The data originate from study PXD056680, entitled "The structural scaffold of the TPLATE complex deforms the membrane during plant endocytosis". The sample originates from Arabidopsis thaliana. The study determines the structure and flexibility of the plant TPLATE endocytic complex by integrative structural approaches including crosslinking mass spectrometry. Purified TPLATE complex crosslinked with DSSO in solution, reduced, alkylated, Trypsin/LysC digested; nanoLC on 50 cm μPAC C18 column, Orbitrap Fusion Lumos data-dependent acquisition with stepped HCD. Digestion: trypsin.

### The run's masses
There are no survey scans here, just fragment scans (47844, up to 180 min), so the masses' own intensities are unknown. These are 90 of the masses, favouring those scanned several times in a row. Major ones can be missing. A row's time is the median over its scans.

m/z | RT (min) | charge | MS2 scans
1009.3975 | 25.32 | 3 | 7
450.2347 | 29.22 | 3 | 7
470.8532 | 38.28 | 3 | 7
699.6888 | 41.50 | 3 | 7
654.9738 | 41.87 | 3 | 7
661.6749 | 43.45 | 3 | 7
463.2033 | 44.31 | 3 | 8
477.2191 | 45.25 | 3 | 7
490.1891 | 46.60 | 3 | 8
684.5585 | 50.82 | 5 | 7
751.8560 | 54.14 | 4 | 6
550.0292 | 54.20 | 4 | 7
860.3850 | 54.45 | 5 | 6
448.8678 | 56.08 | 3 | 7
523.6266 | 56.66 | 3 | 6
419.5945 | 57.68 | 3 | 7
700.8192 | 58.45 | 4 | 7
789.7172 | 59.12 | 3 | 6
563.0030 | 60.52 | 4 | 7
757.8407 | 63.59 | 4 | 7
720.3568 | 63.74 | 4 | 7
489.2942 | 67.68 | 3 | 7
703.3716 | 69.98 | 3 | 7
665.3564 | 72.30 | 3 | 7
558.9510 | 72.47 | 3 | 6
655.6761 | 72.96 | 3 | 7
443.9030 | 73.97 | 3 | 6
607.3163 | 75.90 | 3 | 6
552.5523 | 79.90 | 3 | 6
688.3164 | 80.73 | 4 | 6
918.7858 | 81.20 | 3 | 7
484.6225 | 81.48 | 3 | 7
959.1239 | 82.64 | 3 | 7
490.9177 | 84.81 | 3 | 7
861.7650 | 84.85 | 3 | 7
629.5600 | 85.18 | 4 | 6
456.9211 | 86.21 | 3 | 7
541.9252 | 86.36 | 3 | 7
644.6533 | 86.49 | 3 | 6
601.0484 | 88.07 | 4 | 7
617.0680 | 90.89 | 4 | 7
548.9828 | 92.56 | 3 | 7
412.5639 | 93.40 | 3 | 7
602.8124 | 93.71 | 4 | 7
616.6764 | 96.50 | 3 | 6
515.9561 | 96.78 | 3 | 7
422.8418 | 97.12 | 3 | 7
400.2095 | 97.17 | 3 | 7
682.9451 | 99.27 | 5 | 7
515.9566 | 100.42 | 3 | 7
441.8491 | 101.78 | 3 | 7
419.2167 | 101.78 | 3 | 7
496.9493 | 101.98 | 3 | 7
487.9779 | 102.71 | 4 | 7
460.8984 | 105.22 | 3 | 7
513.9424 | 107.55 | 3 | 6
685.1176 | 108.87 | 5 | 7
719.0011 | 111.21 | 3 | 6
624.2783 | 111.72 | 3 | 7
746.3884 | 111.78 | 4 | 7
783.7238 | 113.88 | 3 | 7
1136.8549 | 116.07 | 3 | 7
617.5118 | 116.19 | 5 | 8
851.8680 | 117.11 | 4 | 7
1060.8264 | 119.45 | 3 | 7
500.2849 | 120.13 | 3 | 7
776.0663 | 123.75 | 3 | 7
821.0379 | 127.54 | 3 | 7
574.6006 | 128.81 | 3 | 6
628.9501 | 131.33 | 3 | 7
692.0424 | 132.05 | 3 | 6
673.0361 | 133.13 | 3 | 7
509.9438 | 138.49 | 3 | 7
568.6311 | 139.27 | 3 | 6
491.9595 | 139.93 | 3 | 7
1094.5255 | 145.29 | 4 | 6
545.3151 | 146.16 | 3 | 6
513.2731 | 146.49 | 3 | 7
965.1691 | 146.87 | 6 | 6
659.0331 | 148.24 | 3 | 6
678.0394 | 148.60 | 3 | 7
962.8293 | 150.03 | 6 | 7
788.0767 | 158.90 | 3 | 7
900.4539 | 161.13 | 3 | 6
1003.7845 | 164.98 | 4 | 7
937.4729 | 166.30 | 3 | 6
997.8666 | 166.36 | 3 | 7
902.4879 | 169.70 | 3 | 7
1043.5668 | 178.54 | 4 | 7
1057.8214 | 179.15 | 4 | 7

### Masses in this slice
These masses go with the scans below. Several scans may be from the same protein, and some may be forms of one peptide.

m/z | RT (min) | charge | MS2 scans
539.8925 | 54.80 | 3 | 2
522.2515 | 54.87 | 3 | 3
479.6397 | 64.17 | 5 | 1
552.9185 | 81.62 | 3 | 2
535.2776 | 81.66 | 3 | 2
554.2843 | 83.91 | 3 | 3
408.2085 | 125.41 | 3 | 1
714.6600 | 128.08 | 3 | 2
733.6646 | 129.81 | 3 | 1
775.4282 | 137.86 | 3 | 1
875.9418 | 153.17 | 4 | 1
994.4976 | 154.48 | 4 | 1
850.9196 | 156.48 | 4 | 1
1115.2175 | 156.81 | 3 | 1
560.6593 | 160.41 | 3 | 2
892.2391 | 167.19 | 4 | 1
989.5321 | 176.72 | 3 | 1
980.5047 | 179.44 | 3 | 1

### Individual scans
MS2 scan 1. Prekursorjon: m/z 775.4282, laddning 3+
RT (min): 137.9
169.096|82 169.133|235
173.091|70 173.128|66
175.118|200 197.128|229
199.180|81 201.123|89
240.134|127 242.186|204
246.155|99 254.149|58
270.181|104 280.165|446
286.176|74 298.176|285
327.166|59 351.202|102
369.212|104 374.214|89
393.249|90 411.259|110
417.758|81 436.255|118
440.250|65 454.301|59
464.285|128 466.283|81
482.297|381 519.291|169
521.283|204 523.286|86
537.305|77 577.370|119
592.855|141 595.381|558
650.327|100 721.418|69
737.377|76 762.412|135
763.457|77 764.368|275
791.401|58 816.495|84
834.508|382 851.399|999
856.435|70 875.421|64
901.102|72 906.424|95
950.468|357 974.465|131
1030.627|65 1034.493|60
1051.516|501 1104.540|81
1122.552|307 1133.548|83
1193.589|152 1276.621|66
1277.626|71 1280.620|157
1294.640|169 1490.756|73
Peak assignments: y1 175.118; y2 246.155; y3 374.214; y4 521.283; y5 650.327; y6 764.368; y7 851.399; y8 950.468; y9 1051.516; y10 1122.552; y11 1193.589; y12 1294.640; y14 1490.756; b2 197.128; b3 298.176; b4 411.259; b5 482.297; b6 595.381; b9 834.508; b11 1030.627; y9-NH3 1034.493; y10-H2O 1104.540; y12-H2O 1276.621; y17-H2O++ 856.435; b3-H2O 280.165; b4-H2O 393.249; b5-H2O 464.285; b6-H2O 577.370; b9-H2O 816.495; a2 169.133; a3 270.181; a5 454.301; int. PA 169.096; int. TA 173.091; int. VT-CO 173.128; int. VT 201.123; int. PAA 240.134; int. TIA 286.176; int. APVT 369.212; int. PAAPV 436.255; int. PVTAA 440.250; int. PAAPVT 537.305; y12-H2O 13C 1277.626
Match: PVTIALPAAPVTAATVSNEFQAR [99%]
From: PB1 domain-containing protein (AN1_LOCUS7164, A0A654EQW2)

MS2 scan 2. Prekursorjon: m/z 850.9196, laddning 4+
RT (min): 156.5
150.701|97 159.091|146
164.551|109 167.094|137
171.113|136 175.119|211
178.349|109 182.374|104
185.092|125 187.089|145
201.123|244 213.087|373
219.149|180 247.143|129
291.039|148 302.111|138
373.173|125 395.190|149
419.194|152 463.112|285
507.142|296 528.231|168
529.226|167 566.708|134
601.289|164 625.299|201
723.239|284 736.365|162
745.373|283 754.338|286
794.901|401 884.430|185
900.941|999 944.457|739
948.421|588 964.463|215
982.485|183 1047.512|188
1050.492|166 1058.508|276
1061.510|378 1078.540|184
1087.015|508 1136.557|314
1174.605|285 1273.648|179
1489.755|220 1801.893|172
Peak assignments: y1 175.119; y5 625.299; y6 754.338; y7 948.421; y8 1061.510; y9 1174.605; y10 1273.648; y12 1489.755; y12++ 745.373; y13++ 794.901; y15++ 900.941; y16++ 944.457; y18++ 1058.508; y19++ 1087.015; y20++ 1136.557; b2 171.113; b10 982.485; y12-H2O++ 736.365; b10-H2O 964.463; int. SP 185.092; int. LS 201.123; int. PD 213.087; int. VF-CO 219.149; int. VF 247.143; int. GDLS 373.173; int. FVGD 419.194; int. PDVTD 528.231
Match: AVENGPDLSVFVGDLSPDVTDVLLH[+57.0215]ETFSDR [90%]
From: Polyadenylate-binding protein RBP47B (RBP47B, Q0WW84)

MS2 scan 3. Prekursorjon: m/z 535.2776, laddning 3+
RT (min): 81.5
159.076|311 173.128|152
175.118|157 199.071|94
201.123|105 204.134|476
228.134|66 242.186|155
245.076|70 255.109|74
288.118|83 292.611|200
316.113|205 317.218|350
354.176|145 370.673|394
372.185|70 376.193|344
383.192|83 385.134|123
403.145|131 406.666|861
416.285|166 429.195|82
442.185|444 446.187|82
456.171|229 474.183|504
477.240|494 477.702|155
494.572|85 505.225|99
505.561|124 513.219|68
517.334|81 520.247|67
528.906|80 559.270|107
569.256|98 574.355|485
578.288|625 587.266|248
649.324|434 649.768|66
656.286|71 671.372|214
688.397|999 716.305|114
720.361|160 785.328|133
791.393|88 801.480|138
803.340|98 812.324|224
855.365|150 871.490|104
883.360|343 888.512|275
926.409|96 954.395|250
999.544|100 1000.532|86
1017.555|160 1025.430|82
Peak assignments: y2 204.134; y3 317.218; y4 416.285; y5 517.334; y6 574.355; y7 688.397; y8 801.480; y9 888.512; y10 1017.555; b2 159.076; b3 288.118; b4 403.145; b5 474.183; b6 587.266; b7 716.305; b8 803.340; y7-NH3 671.372; y9-NH3 871.490; y10-H2O 999.544; y10-NH3 1000.532; b4-H2O 385.134; b5-H2O 456.171; b6-H2O 569.256; b8-H2O 785.328; a5 446.187; a6 559.270; int. SL-CO 173.128; int. SL 201.123; int. LN 228.134; int. ED 245.076; int. AED 316.113; int. SLNG 372.185; int. EDAI 429.195
Match: SAEDAIESLNGTVIGK [99%]
From: Polyadenylate-binding protein RBP47B (RBP47B, Q0WW84)

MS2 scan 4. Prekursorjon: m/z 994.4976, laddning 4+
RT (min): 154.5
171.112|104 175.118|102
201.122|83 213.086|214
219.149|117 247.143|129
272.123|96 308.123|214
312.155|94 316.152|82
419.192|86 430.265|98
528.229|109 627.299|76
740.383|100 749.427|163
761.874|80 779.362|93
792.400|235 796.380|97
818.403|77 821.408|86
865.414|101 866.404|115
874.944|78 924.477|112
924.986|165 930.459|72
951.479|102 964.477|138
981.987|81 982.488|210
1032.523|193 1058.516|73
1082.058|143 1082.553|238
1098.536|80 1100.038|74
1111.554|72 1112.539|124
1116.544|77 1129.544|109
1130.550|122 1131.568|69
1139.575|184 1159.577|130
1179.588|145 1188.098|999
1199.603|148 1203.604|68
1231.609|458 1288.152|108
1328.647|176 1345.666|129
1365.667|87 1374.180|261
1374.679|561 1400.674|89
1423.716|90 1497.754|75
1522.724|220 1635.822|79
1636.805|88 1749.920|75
Against scan 2, the neutral mass is about 574.31 Da heavier. Recurring here: that scan's b2 and b10. Moved by the same mass: that scan's y1 to 749.427 (y6 here), y5 to 1199.603 (y10 here), y6 to 1328.647 (y11 here), y7 to 1522.724 (y12 here), y8 to 1635.822 (y13 here).
Peak assignments: y4 430.265; y6 749.427; y8 951.479; y9 1098.536; y10 1199.603; y11 1328.647; y12 1522.724; y12++ 761.874; y13 1635.822; y13++ 818.403; y14++ 874.944; y15++ 924.477; y16++ 981.987; y17++ 1032.523; y18++ 1082.058; y19++ 1139.575; y20++ 1188.098; y20+++ 792.400; y21++ 1231.609; y21+++ 821.408; y22++ 1288.152; y23++ 1345.666; y24++ 1374.180; y25++ 1423.716; b2 171.112; b8 796.380; b10 982.488; b11 1129.544; b14 1400.674; y19-H2O++ 1130.550; y20-NH3++ 1179.588; y24-NH3++ 1365.667; b8-NH3 779.362; b9-H2O 865.414; b10-H2O 964.477; b11-H2O 1111.554; b11-NH3 1112.539; int. LS 201.122; int. PD 213.086; int. VF-CO 219.149; int. VF 247.143; int. VGD 272.123; int. PDV 312.155; int. DLS 316.152; int. FVGD 419.192; int. PDVTD 528.229; int. PDVTDV 627.299; y15++ 13C 924.986; y18++ 13C 1082.553; y24++ 13C 1374.679
Match: AVENGPDLSVFVGDLSPDVTDVLLH[+57.0215]ETFSDRYPSVK [90%]
From: Polyadenylate-binding protein RBP47B (RBP47B, Q0WW84)

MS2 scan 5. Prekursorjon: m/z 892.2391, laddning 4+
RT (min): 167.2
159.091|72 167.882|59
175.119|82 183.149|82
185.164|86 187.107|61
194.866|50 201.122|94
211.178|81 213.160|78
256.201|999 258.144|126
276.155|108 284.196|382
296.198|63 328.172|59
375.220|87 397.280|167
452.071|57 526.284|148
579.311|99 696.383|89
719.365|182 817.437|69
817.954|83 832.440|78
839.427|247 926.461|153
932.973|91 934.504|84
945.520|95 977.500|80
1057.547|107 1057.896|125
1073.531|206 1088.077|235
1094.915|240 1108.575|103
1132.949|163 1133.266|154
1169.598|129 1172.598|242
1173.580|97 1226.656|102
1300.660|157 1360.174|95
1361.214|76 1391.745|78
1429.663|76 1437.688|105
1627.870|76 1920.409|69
Peak assignments: y2 276.155; y3 375.220; y5 579.311; y7 839.427; y8 926.461; y9 1073.531; y10 1172.598; y11 1300.660; y12++ 719.365; y19++ 1088.077; y20++ 1169.598; y28+++ 1094.915; b2 284.196; b3 397.280; y2-H2O 258.144; a2 256.201; int. LV-CO 185.164; int. VT 201.122; int. LV 213.160; int. PITVD 526.284
Match: [+57.0215]-ILLVTIHHMLYPITVDVLHQVFSPYGFVEK [35%]
From: Polypyrimidine tract-binding protein homolog 3 (At1g43190, Q6ICX4), if the peptide is right

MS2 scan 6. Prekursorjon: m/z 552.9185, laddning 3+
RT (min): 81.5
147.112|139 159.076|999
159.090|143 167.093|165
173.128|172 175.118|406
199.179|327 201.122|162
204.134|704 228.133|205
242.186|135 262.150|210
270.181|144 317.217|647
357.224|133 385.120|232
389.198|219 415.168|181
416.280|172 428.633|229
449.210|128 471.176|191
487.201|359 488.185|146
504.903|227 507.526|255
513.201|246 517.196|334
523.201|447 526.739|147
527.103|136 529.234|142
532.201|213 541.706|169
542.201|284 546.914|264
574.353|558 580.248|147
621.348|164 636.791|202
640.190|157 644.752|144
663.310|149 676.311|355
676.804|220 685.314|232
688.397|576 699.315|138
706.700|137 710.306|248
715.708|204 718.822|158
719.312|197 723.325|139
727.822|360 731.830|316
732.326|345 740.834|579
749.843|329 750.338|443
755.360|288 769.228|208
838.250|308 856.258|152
Compared with scan 3, the neutral mass is about 52.92 Da heavier. Shared peaks include scan 3's b2, y2, y3, y4, y6 and y7. Moved by the same mass: that scan's b5 to 527.103, b6 to 640.190, b7 to 769.228, b8 to 856.258.
Peak assignments: y1 147.112; y2 204.134; y3 317.217; y4 416.280; y6 574.353; y7 688.397; y13++ 685.314; y14++ 749.843; b2 159.076; b5 527.103; b6 640.190; b7 769.228; b8 856.258; y13-H2O++ 676.311; y13-NH3++ 676.804; y14-H2O++ 740.834; b8-H2O 838.250; p-H2O+++ 546.914; int. VIG 270.181; y14++ 13C 750.338
Match: SAEDAIESLNGTVIGK with an iron(III) ion in place of three protons (+52.911 Da) (unlocalised) [90%]
From: Polyadenylate-binding protein RBP47B (RBP47B, Q0WW84)

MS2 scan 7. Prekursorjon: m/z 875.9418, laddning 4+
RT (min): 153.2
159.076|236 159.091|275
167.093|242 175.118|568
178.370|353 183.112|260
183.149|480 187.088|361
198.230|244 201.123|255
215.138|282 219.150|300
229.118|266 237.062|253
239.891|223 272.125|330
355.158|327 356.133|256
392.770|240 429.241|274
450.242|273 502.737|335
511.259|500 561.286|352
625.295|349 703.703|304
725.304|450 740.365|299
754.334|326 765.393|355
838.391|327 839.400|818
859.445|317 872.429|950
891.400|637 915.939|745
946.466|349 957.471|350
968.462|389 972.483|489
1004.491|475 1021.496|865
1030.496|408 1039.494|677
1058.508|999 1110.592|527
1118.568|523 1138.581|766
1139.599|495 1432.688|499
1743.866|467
Peak assignments: y1 175.118; y5 625.295; y6 754.334; y7 891.400; y8 1004.491; y8++ 502.737; y12 1432.688; y13+++ 511.259; y15 1743.866; y15++ 872.429; y16++ 915.939; y17++ 972.483; y19++ 1058.508; b8 839.400; b11 1138.581; b10-H2O 1021.496; b11-NH3++ 561.286; a11 1110.592; int. LS-H2O 183.112; int. LS 201.123; int. VE 229.118; int. VGD 272.125
Match: RAVENGPDLSVFVGDLSPDVTDVLLHETFSDR picked at isotope +1 [90%]
From: Polyadenylate-binding protein RBP47B (RBP47B, Q0WW84)

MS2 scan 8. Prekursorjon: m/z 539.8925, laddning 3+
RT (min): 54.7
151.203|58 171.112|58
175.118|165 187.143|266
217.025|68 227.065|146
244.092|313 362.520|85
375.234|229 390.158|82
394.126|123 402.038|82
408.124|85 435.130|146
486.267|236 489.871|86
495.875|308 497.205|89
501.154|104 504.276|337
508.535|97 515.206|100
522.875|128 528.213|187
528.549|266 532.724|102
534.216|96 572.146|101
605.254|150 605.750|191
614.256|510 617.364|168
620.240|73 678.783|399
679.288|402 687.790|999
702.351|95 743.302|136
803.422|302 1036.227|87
Peak assignments: nothing assigned
Match: unidentified

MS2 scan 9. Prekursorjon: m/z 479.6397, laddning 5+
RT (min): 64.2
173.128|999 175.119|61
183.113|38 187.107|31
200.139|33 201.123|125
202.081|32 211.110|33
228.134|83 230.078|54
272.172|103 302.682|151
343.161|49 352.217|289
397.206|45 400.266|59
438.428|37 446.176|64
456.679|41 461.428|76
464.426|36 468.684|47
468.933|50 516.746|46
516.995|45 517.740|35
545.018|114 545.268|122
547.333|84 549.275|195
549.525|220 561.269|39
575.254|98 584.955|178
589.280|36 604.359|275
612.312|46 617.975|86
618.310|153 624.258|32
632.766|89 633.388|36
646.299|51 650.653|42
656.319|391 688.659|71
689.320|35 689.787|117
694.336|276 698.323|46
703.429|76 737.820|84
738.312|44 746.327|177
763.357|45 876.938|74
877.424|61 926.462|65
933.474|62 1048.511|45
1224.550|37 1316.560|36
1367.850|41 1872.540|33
Peak assignments: y1 175.119; y2 272.172; y3 400.266; y4 547.333; y4+++ 183.113; y5 604.359; y5++ 302.682; y6 703.429; y6++ 352.217; y8 933.474; y9 1048.511; y10++ 589.280; y11++ 646.299; y13++ 763.357; y14+++ 561.269; y15++ 876.938; y15+++ 584.955; y16++ 926.462; y16+++ 617.975; y17+++ 656.319; y18+++ 694.336; b2 201.123; a2 173.128; int. LN-CO 200.139; int. ND-CO 202.081; int. LN 228.134; int. ND 230.078; int. LND 343.161; y16+++ 13C 618.310
Match: SILNDVARPHNEDDDVGFKPR [99%]
From: hypothetical protein (AN1_LOCUS26742, A0A654GF01)

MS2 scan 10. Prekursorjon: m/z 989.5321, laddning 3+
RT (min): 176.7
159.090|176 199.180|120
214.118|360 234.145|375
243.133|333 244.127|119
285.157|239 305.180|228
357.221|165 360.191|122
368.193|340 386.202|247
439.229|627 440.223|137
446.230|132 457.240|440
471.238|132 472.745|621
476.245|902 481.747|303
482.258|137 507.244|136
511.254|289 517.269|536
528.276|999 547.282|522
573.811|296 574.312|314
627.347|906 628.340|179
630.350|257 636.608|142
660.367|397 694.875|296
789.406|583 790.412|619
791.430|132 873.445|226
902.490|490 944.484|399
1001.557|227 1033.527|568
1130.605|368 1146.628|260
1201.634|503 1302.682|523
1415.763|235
Peak assignments: y2 234.145; y3 305.180; y5 476.245; y6 547.282; y7 660.367; y8 789.406; y9 902.490; y10 1001.557; y11 1130.605; y12 1201.634; y13 1302.682; y14 1415.763; b2 214.118; b3 285.157; b4 386.202; b5 457.240; b6 528.276; b7 627.347; b8 790.412; b11 1033.527; b12 1146.628; b4-H2O 368.193; b5-H2O 439.229; b9-H2O 873.445; b10-H2O 944.484; int. LE 243.133; int. ATA 244.127; int. EYLT 507.244
Match: [+57.0215]-VGATAAVYTAAILEYLTAEVLELAGNASK [65%]
From: Probable histone H2A variant 3 (At1g52740, Q9C944), if the peptide is right

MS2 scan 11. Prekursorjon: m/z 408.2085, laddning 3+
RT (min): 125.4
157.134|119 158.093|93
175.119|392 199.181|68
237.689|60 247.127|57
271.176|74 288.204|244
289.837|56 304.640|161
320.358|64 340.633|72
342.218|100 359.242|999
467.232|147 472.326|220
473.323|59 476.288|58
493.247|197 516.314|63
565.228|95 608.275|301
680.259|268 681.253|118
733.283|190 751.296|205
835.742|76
Peak assignments: y1 175.119; y2 288.204; y3 359.242; y4 472.326; b5 565.228; b6 680.259; b7 751.296; y1-NH3 158.093; y2-NH3 271.176; y3-NH3 342.218; b7-H2O 733.283; a2 199.181
Match: LLGLDDALALR + an iron(III) ion in place of three protons (+52.911 Da) (site open) [90%]
From: PB1 domain-containing protein (AN1_LOCUS7164, A0A654EQW2)

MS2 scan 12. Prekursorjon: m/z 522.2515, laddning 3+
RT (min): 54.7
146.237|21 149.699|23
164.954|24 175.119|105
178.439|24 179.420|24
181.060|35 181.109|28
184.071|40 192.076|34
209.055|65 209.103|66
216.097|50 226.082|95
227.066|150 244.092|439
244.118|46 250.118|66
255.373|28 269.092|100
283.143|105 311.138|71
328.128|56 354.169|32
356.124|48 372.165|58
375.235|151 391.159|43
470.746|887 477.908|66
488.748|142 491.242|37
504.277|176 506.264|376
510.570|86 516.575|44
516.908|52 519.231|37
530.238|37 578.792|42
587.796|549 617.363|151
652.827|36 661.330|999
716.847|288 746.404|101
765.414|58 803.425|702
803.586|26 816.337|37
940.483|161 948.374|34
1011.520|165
Peak assignments: y1 175.119; y3 375.235; y4 504.277; y5 617.363; y6 746.404; y7 803.425; y8 940.483; y8++ 470.746; y9 1011.520; y9++ 506.264; y10++ 587.796; y11++ 661.330; b2 244.092; b3 391.159; y10-H2O++ 578.792; y12-NH3++ 716.847; b2-H2O 226.082; b2-NH3 227.066; a2 216.097; p-NH3+++ 516.575; int. AH-CO 181.109; int. AH 209.103; int. FY-CO 283.143; int. FY 311.138; int. YAH 372.165; int. FYAH 519.231; p-NH3+++ 13C 516.908
Match: DQFYAHGEIESIR [99%]
From: Zinc finger CCCH domain-containing protein 4 (At1g07360, Q9LNV5) (or a close relative)

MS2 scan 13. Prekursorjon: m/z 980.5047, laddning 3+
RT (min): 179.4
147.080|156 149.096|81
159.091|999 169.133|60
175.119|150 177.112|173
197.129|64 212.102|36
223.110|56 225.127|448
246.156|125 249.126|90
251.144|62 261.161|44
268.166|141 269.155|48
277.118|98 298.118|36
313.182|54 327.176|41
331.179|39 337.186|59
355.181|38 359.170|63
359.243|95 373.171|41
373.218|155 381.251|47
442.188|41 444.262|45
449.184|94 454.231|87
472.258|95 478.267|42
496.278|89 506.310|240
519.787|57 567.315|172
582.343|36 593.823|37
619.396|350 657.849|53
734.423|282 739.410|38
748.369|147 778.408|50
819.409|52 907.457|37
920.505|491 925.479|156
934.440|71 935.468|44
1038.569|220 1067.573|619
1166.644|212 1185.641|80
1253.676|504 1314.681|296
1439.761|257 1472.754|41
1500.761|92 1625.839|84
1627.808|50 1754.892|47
Peak assignments: y1 175.119; y2 246.156; y3 359.243; y4 506.310; y5 619.396; y6 734.423; y7 920.505; y8 1067.573; y9 1166.644; y10 1253.676; y11 1439.761; y12 1625.839; y13 1754.892; b2 197.129; b3 268.166; b4 381.251; b5 496.278; b6 567.315; b9 778.408; b10 925.479; b11 1038.569; b12 1185.641; b13 1314.681; b14 1500.761; b5-H2O 478.267; a2 169.133; int. PGG 212.102; int. FE-CO 249.126; int. FL 261.161; int. FE 277.118; int. WW 373.171; int. FWD 449.184; int. PGGFL 472.258; immonium W 159.091
Match: PVAIDAPGGFLFEWWSVFWDIFIAR [99%]
From: Transcriptional corepressor LEUNIG (LUG, Q9FUY2) (or a close relative)

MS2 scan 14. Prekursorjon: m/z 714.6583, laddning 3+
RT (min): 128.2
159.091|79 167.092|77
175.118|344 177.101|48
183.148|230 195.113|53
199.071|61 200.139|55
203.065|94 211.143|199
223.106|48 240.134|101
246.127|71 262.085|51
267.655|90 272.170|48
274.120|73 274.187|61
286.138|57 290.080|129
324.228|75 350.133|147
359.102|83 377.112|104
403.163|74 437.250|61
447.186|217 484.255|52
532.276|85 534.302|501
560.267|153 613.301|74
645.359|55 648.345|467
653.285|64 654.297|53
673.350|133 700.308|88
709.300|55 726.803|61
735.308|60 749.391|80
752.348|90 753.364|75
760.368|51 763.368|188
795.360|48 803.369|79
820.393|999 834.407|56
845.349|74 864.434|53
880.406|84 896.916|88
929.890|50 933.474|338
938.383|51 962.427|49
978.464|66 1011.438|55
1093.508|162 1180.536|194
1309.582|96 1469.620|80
Peak assignments: y1 175.118; y2 274.187; y3 437.250; y4 534.302; y4++ 267.655; y5 648.345; y6 763.368; y7 820.393; y8 933.474; y9 1093.508; y10 1180.536; y11 1309.582; y12 1469.620; y12++ 735.308; y15++ 896.916; b2 203.065; b3 350.133; b4 447.186; b5 560.267; b6 673.350; b8 962.427; y7-NH3 803.369; y12-NH3++ 726.803; a5 532.276; a6 645.359; int. PI-CO 183.148; int. PI 211.143; int. IC[+57.0215]-CO 246.127; int. C[+57.0215]E-CO 262.085; int. IC[+57.0215] 274.120; int. LGD 286.138; int. C[+57.0215]E 290.080; int. PII 324.228; int. C[+57.0215]ES-H2O 359.102; int. C[+57.0215]ES 377.112; int. IC[+57.0215]E 403.163; int. PIIC[+57.0215] 484.255; int. PIIC[+57.0215]E 613.301
Match: SDFPIIC[+57.0215]ESC[+57.0215]LGDNPYVR [99%]
From: Zinc finger CCCH domain-containing protein 4 (At1g07360, Q9LNV5) (or a close relative)

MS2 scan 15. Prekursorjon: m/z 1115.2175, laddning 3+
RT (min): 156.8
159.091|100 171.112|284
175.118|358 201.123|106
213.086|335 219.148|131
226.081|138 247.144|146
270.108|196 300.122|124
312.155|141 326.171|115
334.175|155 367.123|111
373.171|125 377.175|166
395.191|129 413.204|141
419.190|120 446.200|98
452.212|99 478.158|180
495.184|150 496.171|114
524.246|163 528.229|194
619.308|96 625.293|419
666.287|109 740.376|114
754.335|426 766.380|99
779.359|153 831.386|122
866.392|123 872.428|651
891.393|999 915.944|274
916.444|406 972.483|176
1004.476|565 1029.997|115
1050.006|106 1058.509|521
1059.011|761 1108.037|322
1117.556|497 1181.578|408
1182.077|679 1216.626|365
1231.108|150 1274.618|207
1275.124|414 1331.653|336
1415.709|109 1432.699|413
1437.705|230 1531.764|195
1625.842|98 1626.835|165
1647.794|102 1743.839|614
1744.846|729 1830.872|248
Relative to scan 2, the neutral mass is about 57.02 Da lighter. The peaks in common include that scan's b2, y1, y5 and y6. Shifted by that mass, divided by the ion's charge: that scan's y7 to 891.393, y8 to 1004.476, y10 to 1216.626, y13++ to 766.380, y15++ to 872.428.
Peak assignments: y1 175.118; y3 377.175; y4 524.246; y5 625.293; y6 754.335; y7 891.393; y7++ 446.200; y8 1004.476; y9 1117.556; y10 1216.626; y11 1331.653; y12 1432.699; y13 1531.764; y13++ 766.380; y15 1743.839; y15++ 872.428; y16 1830.872; y16++ 915.944; y17++ 972.483; y18++ 1029.997; y19++ 1058.509; y20++ 1108.037; y21++ 1181.578; y22++ 1231.108; y23++ 1274.618; b2 171.112; y19-NH3++ 1050.006; b8-NH3 779.359; b9-NH3 866.392; int. LS 201.123; int. PD 213.086; int. VF-CO 219.148; int. VF 247.144; int. GPD 270.108; int. PDV 312.155; int. PDL 326.171; int. SVF 334.175; int. GDLS 373.171; int. PDLS 413.204; int. FVGD 419.190; int. PDVTD 528.229; y16++ 13C 916.444; y19++ 13C 1059.011; y21++ 13C 1182.077; y23++ 13C 1275.124; y15 13C 1744.846
Match: AVENGPDLSVFVGDLSPDVTDVLLHETFSDR [99%]
From: Polyadenylate-binding protein RBP47B (RBP47B, Q0WW84)

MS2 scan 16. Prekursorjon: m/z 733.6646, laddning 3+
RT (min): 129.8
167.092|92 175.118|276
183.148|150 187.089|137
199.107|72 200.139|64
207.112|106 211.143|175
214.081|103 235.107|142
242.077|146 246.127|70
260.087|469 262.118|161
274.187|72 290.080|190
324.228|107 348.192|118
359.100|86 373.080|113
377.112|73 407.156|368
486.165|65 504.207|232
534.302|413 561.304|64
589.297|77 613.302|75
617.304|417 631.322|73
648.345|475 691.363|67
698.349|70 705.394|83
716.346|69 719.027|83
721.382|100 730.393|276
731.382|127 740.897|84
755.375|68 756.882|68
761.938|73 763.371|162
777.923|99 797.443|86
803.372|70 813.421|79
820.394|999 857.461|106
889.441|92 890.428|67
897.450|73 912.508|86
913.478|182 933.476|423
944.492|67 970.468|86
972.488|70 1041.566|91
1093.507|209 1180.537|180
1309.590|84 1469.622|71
Relative to scan 14, this peptide measures about 57.02 Da heavier. The peaks in common include scan 14's y5, y6, y7, y8, y9, y10, y11 and y12. Shifted by that mass: that scan's b2 to 260.087, b3 to 407.156, b4 to 504.207.
Peak assignments: y1 175.118; y2 274.187; y4 534.302; y5 648.345; y6 763.371; y7 820.394; y8 933.476; y9 1093.507; y10 1180.537; y11 1309.590; y12 1469.622; b2 260.087; b3 407.156; b4 504.207; y5-NH3 631.322; y7-NH3 803.372; b2-H2O 242.077; int. PI-CO 183.148; int. PI 211.143; int. C[+57.0215]E 290.080; int. PII 324.228; int. C[+57.0215]ES-H2O 359.100; int. C[+57.0215]ES 377.112; int. PIIC[+57.0215]E 613.302
Match: [+57.0215]-SDFPIIC[+57.0215]ESC[+57.0215]LGDNPYVR [75%]
From: Zinc finger CCCH domain-containing protein 4 (At1g07360, Q9LNV5) (or a close relative), if the peptide is right

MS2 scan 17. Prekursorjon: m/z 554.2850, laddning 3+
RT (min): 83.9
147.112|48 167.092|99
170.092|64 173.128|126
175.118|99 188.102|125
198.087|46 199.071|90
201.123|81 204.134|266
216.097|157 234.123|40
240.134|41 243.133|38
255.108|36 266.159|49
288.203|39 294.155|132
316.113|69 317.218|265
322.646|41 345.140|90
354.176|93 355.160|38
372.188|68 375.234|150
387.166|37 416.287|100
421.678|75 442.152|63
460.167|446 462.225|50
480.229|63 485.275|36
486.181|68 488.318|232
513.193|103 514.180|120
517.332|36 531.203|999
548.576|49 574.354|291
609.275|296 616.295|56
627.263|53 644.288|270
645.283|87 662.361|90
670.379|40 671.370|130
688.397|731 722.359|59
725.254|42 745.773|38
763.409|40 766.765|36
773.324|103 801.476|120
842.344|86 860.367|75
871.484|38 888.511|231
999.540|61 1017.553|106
Compared with scan 3, the neutral mass is about 57.02 Da heavier. The peaks in common include that scan's y3, y4, y5, y6, y7, y8, y9 and y10. Moved by the same mass: scan 3's b2 to 216.097, b3 to 345.140, b4 to 460.167, b5 to 531.203, b6 to 644.288.
Peak assignments: y1 147.112; y2 204.134; y3 317.218; y4 416.287; y5 517.332; y6 574.354; y7 688.397; y8 801.476; y9 888.511; y10 1017.553; b2 216.097; b3 345.140; b4 460.167; b5 531.203; b6 644.288; b7 773.324; b8 860.367; y7-NH3 671.370; y9-NH3 871.484; y10-H2O 999.540; b2-H2O 198.087; b4-H2O 442.152; b5-H2O 513.193; b8-H2O 842.344; a2 188.102; a6 616.295; int. SL-CO 173.128; int. SL 201.123; int. IE 243.133; int. AED 316.113; int. SLNG 372.188
Match: [+57.0215]-SAEDAIESLNGTVIGK [70%]
From: Polyadenylate-binding protein RBP47B (RBP47B, Q0WW84), if the peptide is right

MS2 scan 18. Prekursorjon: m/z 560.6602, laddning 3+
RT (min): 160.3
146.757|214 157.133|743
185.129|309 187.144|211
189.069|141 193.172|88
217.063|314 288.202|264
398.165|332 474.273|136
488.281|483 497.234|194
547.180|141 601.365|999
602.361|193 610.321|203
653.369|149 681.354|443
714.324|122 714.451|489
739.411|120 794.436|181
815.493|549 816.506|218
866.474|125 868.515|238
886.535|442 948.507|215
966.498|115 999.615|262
Peak assignments: y4 488.281; y5 601.365; y6 714.451; y7 815.493; y8 886.535; y9 999.615; b2 185.129; b7 681.354; b8 794.436; y8-H2O 868.515; y14-H2O++ 739.411; b10-H2O 948.507; a2 157.133; int. GPQD 398.165
Match: AIGPQDVLATLLNNLK [90%]
From: hypothetical protein (AN1_LOCUS26742, A0A654GF01)

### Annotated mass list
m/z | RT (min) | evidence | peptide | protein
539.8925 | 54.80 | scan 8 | unlabelled | -
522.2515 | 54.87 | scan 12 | DQFYAHGEIESIR | At1g07360 (or a close relative)
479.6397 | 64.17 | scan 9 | SILNDVARPHNEDDDVGFKPR | hypothetical protein (A0A654GF01)
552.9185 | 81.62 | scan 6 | SAEDAIESLNGTVIGK plus an iron(III) ion in place of three protons (+52.911 Da), site not determined | RBP47B
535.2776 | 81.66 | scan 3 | SAEDAIESLNGTVIGK | RBP47B
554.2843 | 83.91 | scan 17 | [+57.0215]-SAEDAIESLNGTVIGK (uncertain) | RBP47B, if the peptide is right
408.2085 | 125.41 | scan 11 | LLGLDDALALR plus an iron(III) ion in place of three protons (+52.911 Da), site not determined | PB1 domain-containing protein (A0A654EQW2)
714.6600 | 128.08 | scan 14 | SDFPIIC[+57.0215]ESC[+57.0215]LGDNPYVR | At1g07360 (or a close relative)
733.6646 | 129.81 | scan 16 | [+57.0215]-SDFPIIC[+57.0215]ESC[+57.0215]LGDNPYVR (uncertain) | At1g07360 (or a close relative), if the peptide is right
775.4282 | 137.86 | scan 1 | PVTIALPAAPVTAATVSNEFQAR | PB1 domain-containing protein (A0A654EQW2)
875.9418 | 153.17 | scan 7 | RAVENGPDLSVFVGDLSPDVTDVLLHETFSDR picked at isotope +1 | RBP47B
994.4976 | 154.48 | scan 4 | AVENGPDLSVFVGDLSPDVTDVLLH[+57.0215]ETFSDRYPSVK | RBP47B
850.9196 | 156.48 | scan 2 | AVENGPDLSVFVGDLSPDVTDVLLH[+57.0215]ETFSDR | RBP47B
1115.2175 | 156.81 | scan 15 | AVENGPDLSVFVGDLSPDVTDVLLHETFSDR | RBP47B
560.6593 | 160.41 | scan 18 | AIGPQDVLATLLNNLK | hypothetical protein (A0A654GF01)
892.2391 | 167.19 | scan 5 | [+57.0215]-ILLVTIHHMLYPITVDVLHQVFSPYGFVEK (only a guess) | At1g43190, if the peptide is right
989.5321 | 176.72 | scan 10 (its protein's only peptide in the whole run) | [+57.0215]-VGATAAVYTAAILEYLTAEVLELAGNASK (uncertain) | At1g52740, if the peptide is right (rests on one peptide)
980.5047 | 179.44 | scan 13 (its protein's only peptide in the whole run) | PVAIDAPGGFLFEWWSVFWDIFIAR | LUG (or a close relative) (rests on one peptide)

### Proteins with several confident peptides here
- Scans 1 and 11: 2 peptides of PB1 domain-containing protein (AN1_LOCUS7164, A0A654EQW2). These scans cover residues 227-237 and 357-379 of its 720 residues.
- Scans 2, 3, 4, 6, 7 and 15: 4 peptides of Polyadenylate-binding protein RBP47B (RBP47B, Q0WW84). These scans cover residues 194-230 and 368-383 of its 435 residues. Scan 17 may belong here too.
- Scans 9 and 18: 2 peptides of hypothetical protein (AN1_LOCUS26742, A0A654GF01). These scans cover residues 76-96 and 1053-1068 of its 1270 residues.
- Scans 12 and 14: 2 peptides of Zinc finger CCCH domain-containing protein 4 (At1g07360, Q9LNV5). These scans cover residues 17-34 and 246-258 of its 481 residues. Each could also come from a close relative. Scan 16 may belong here too.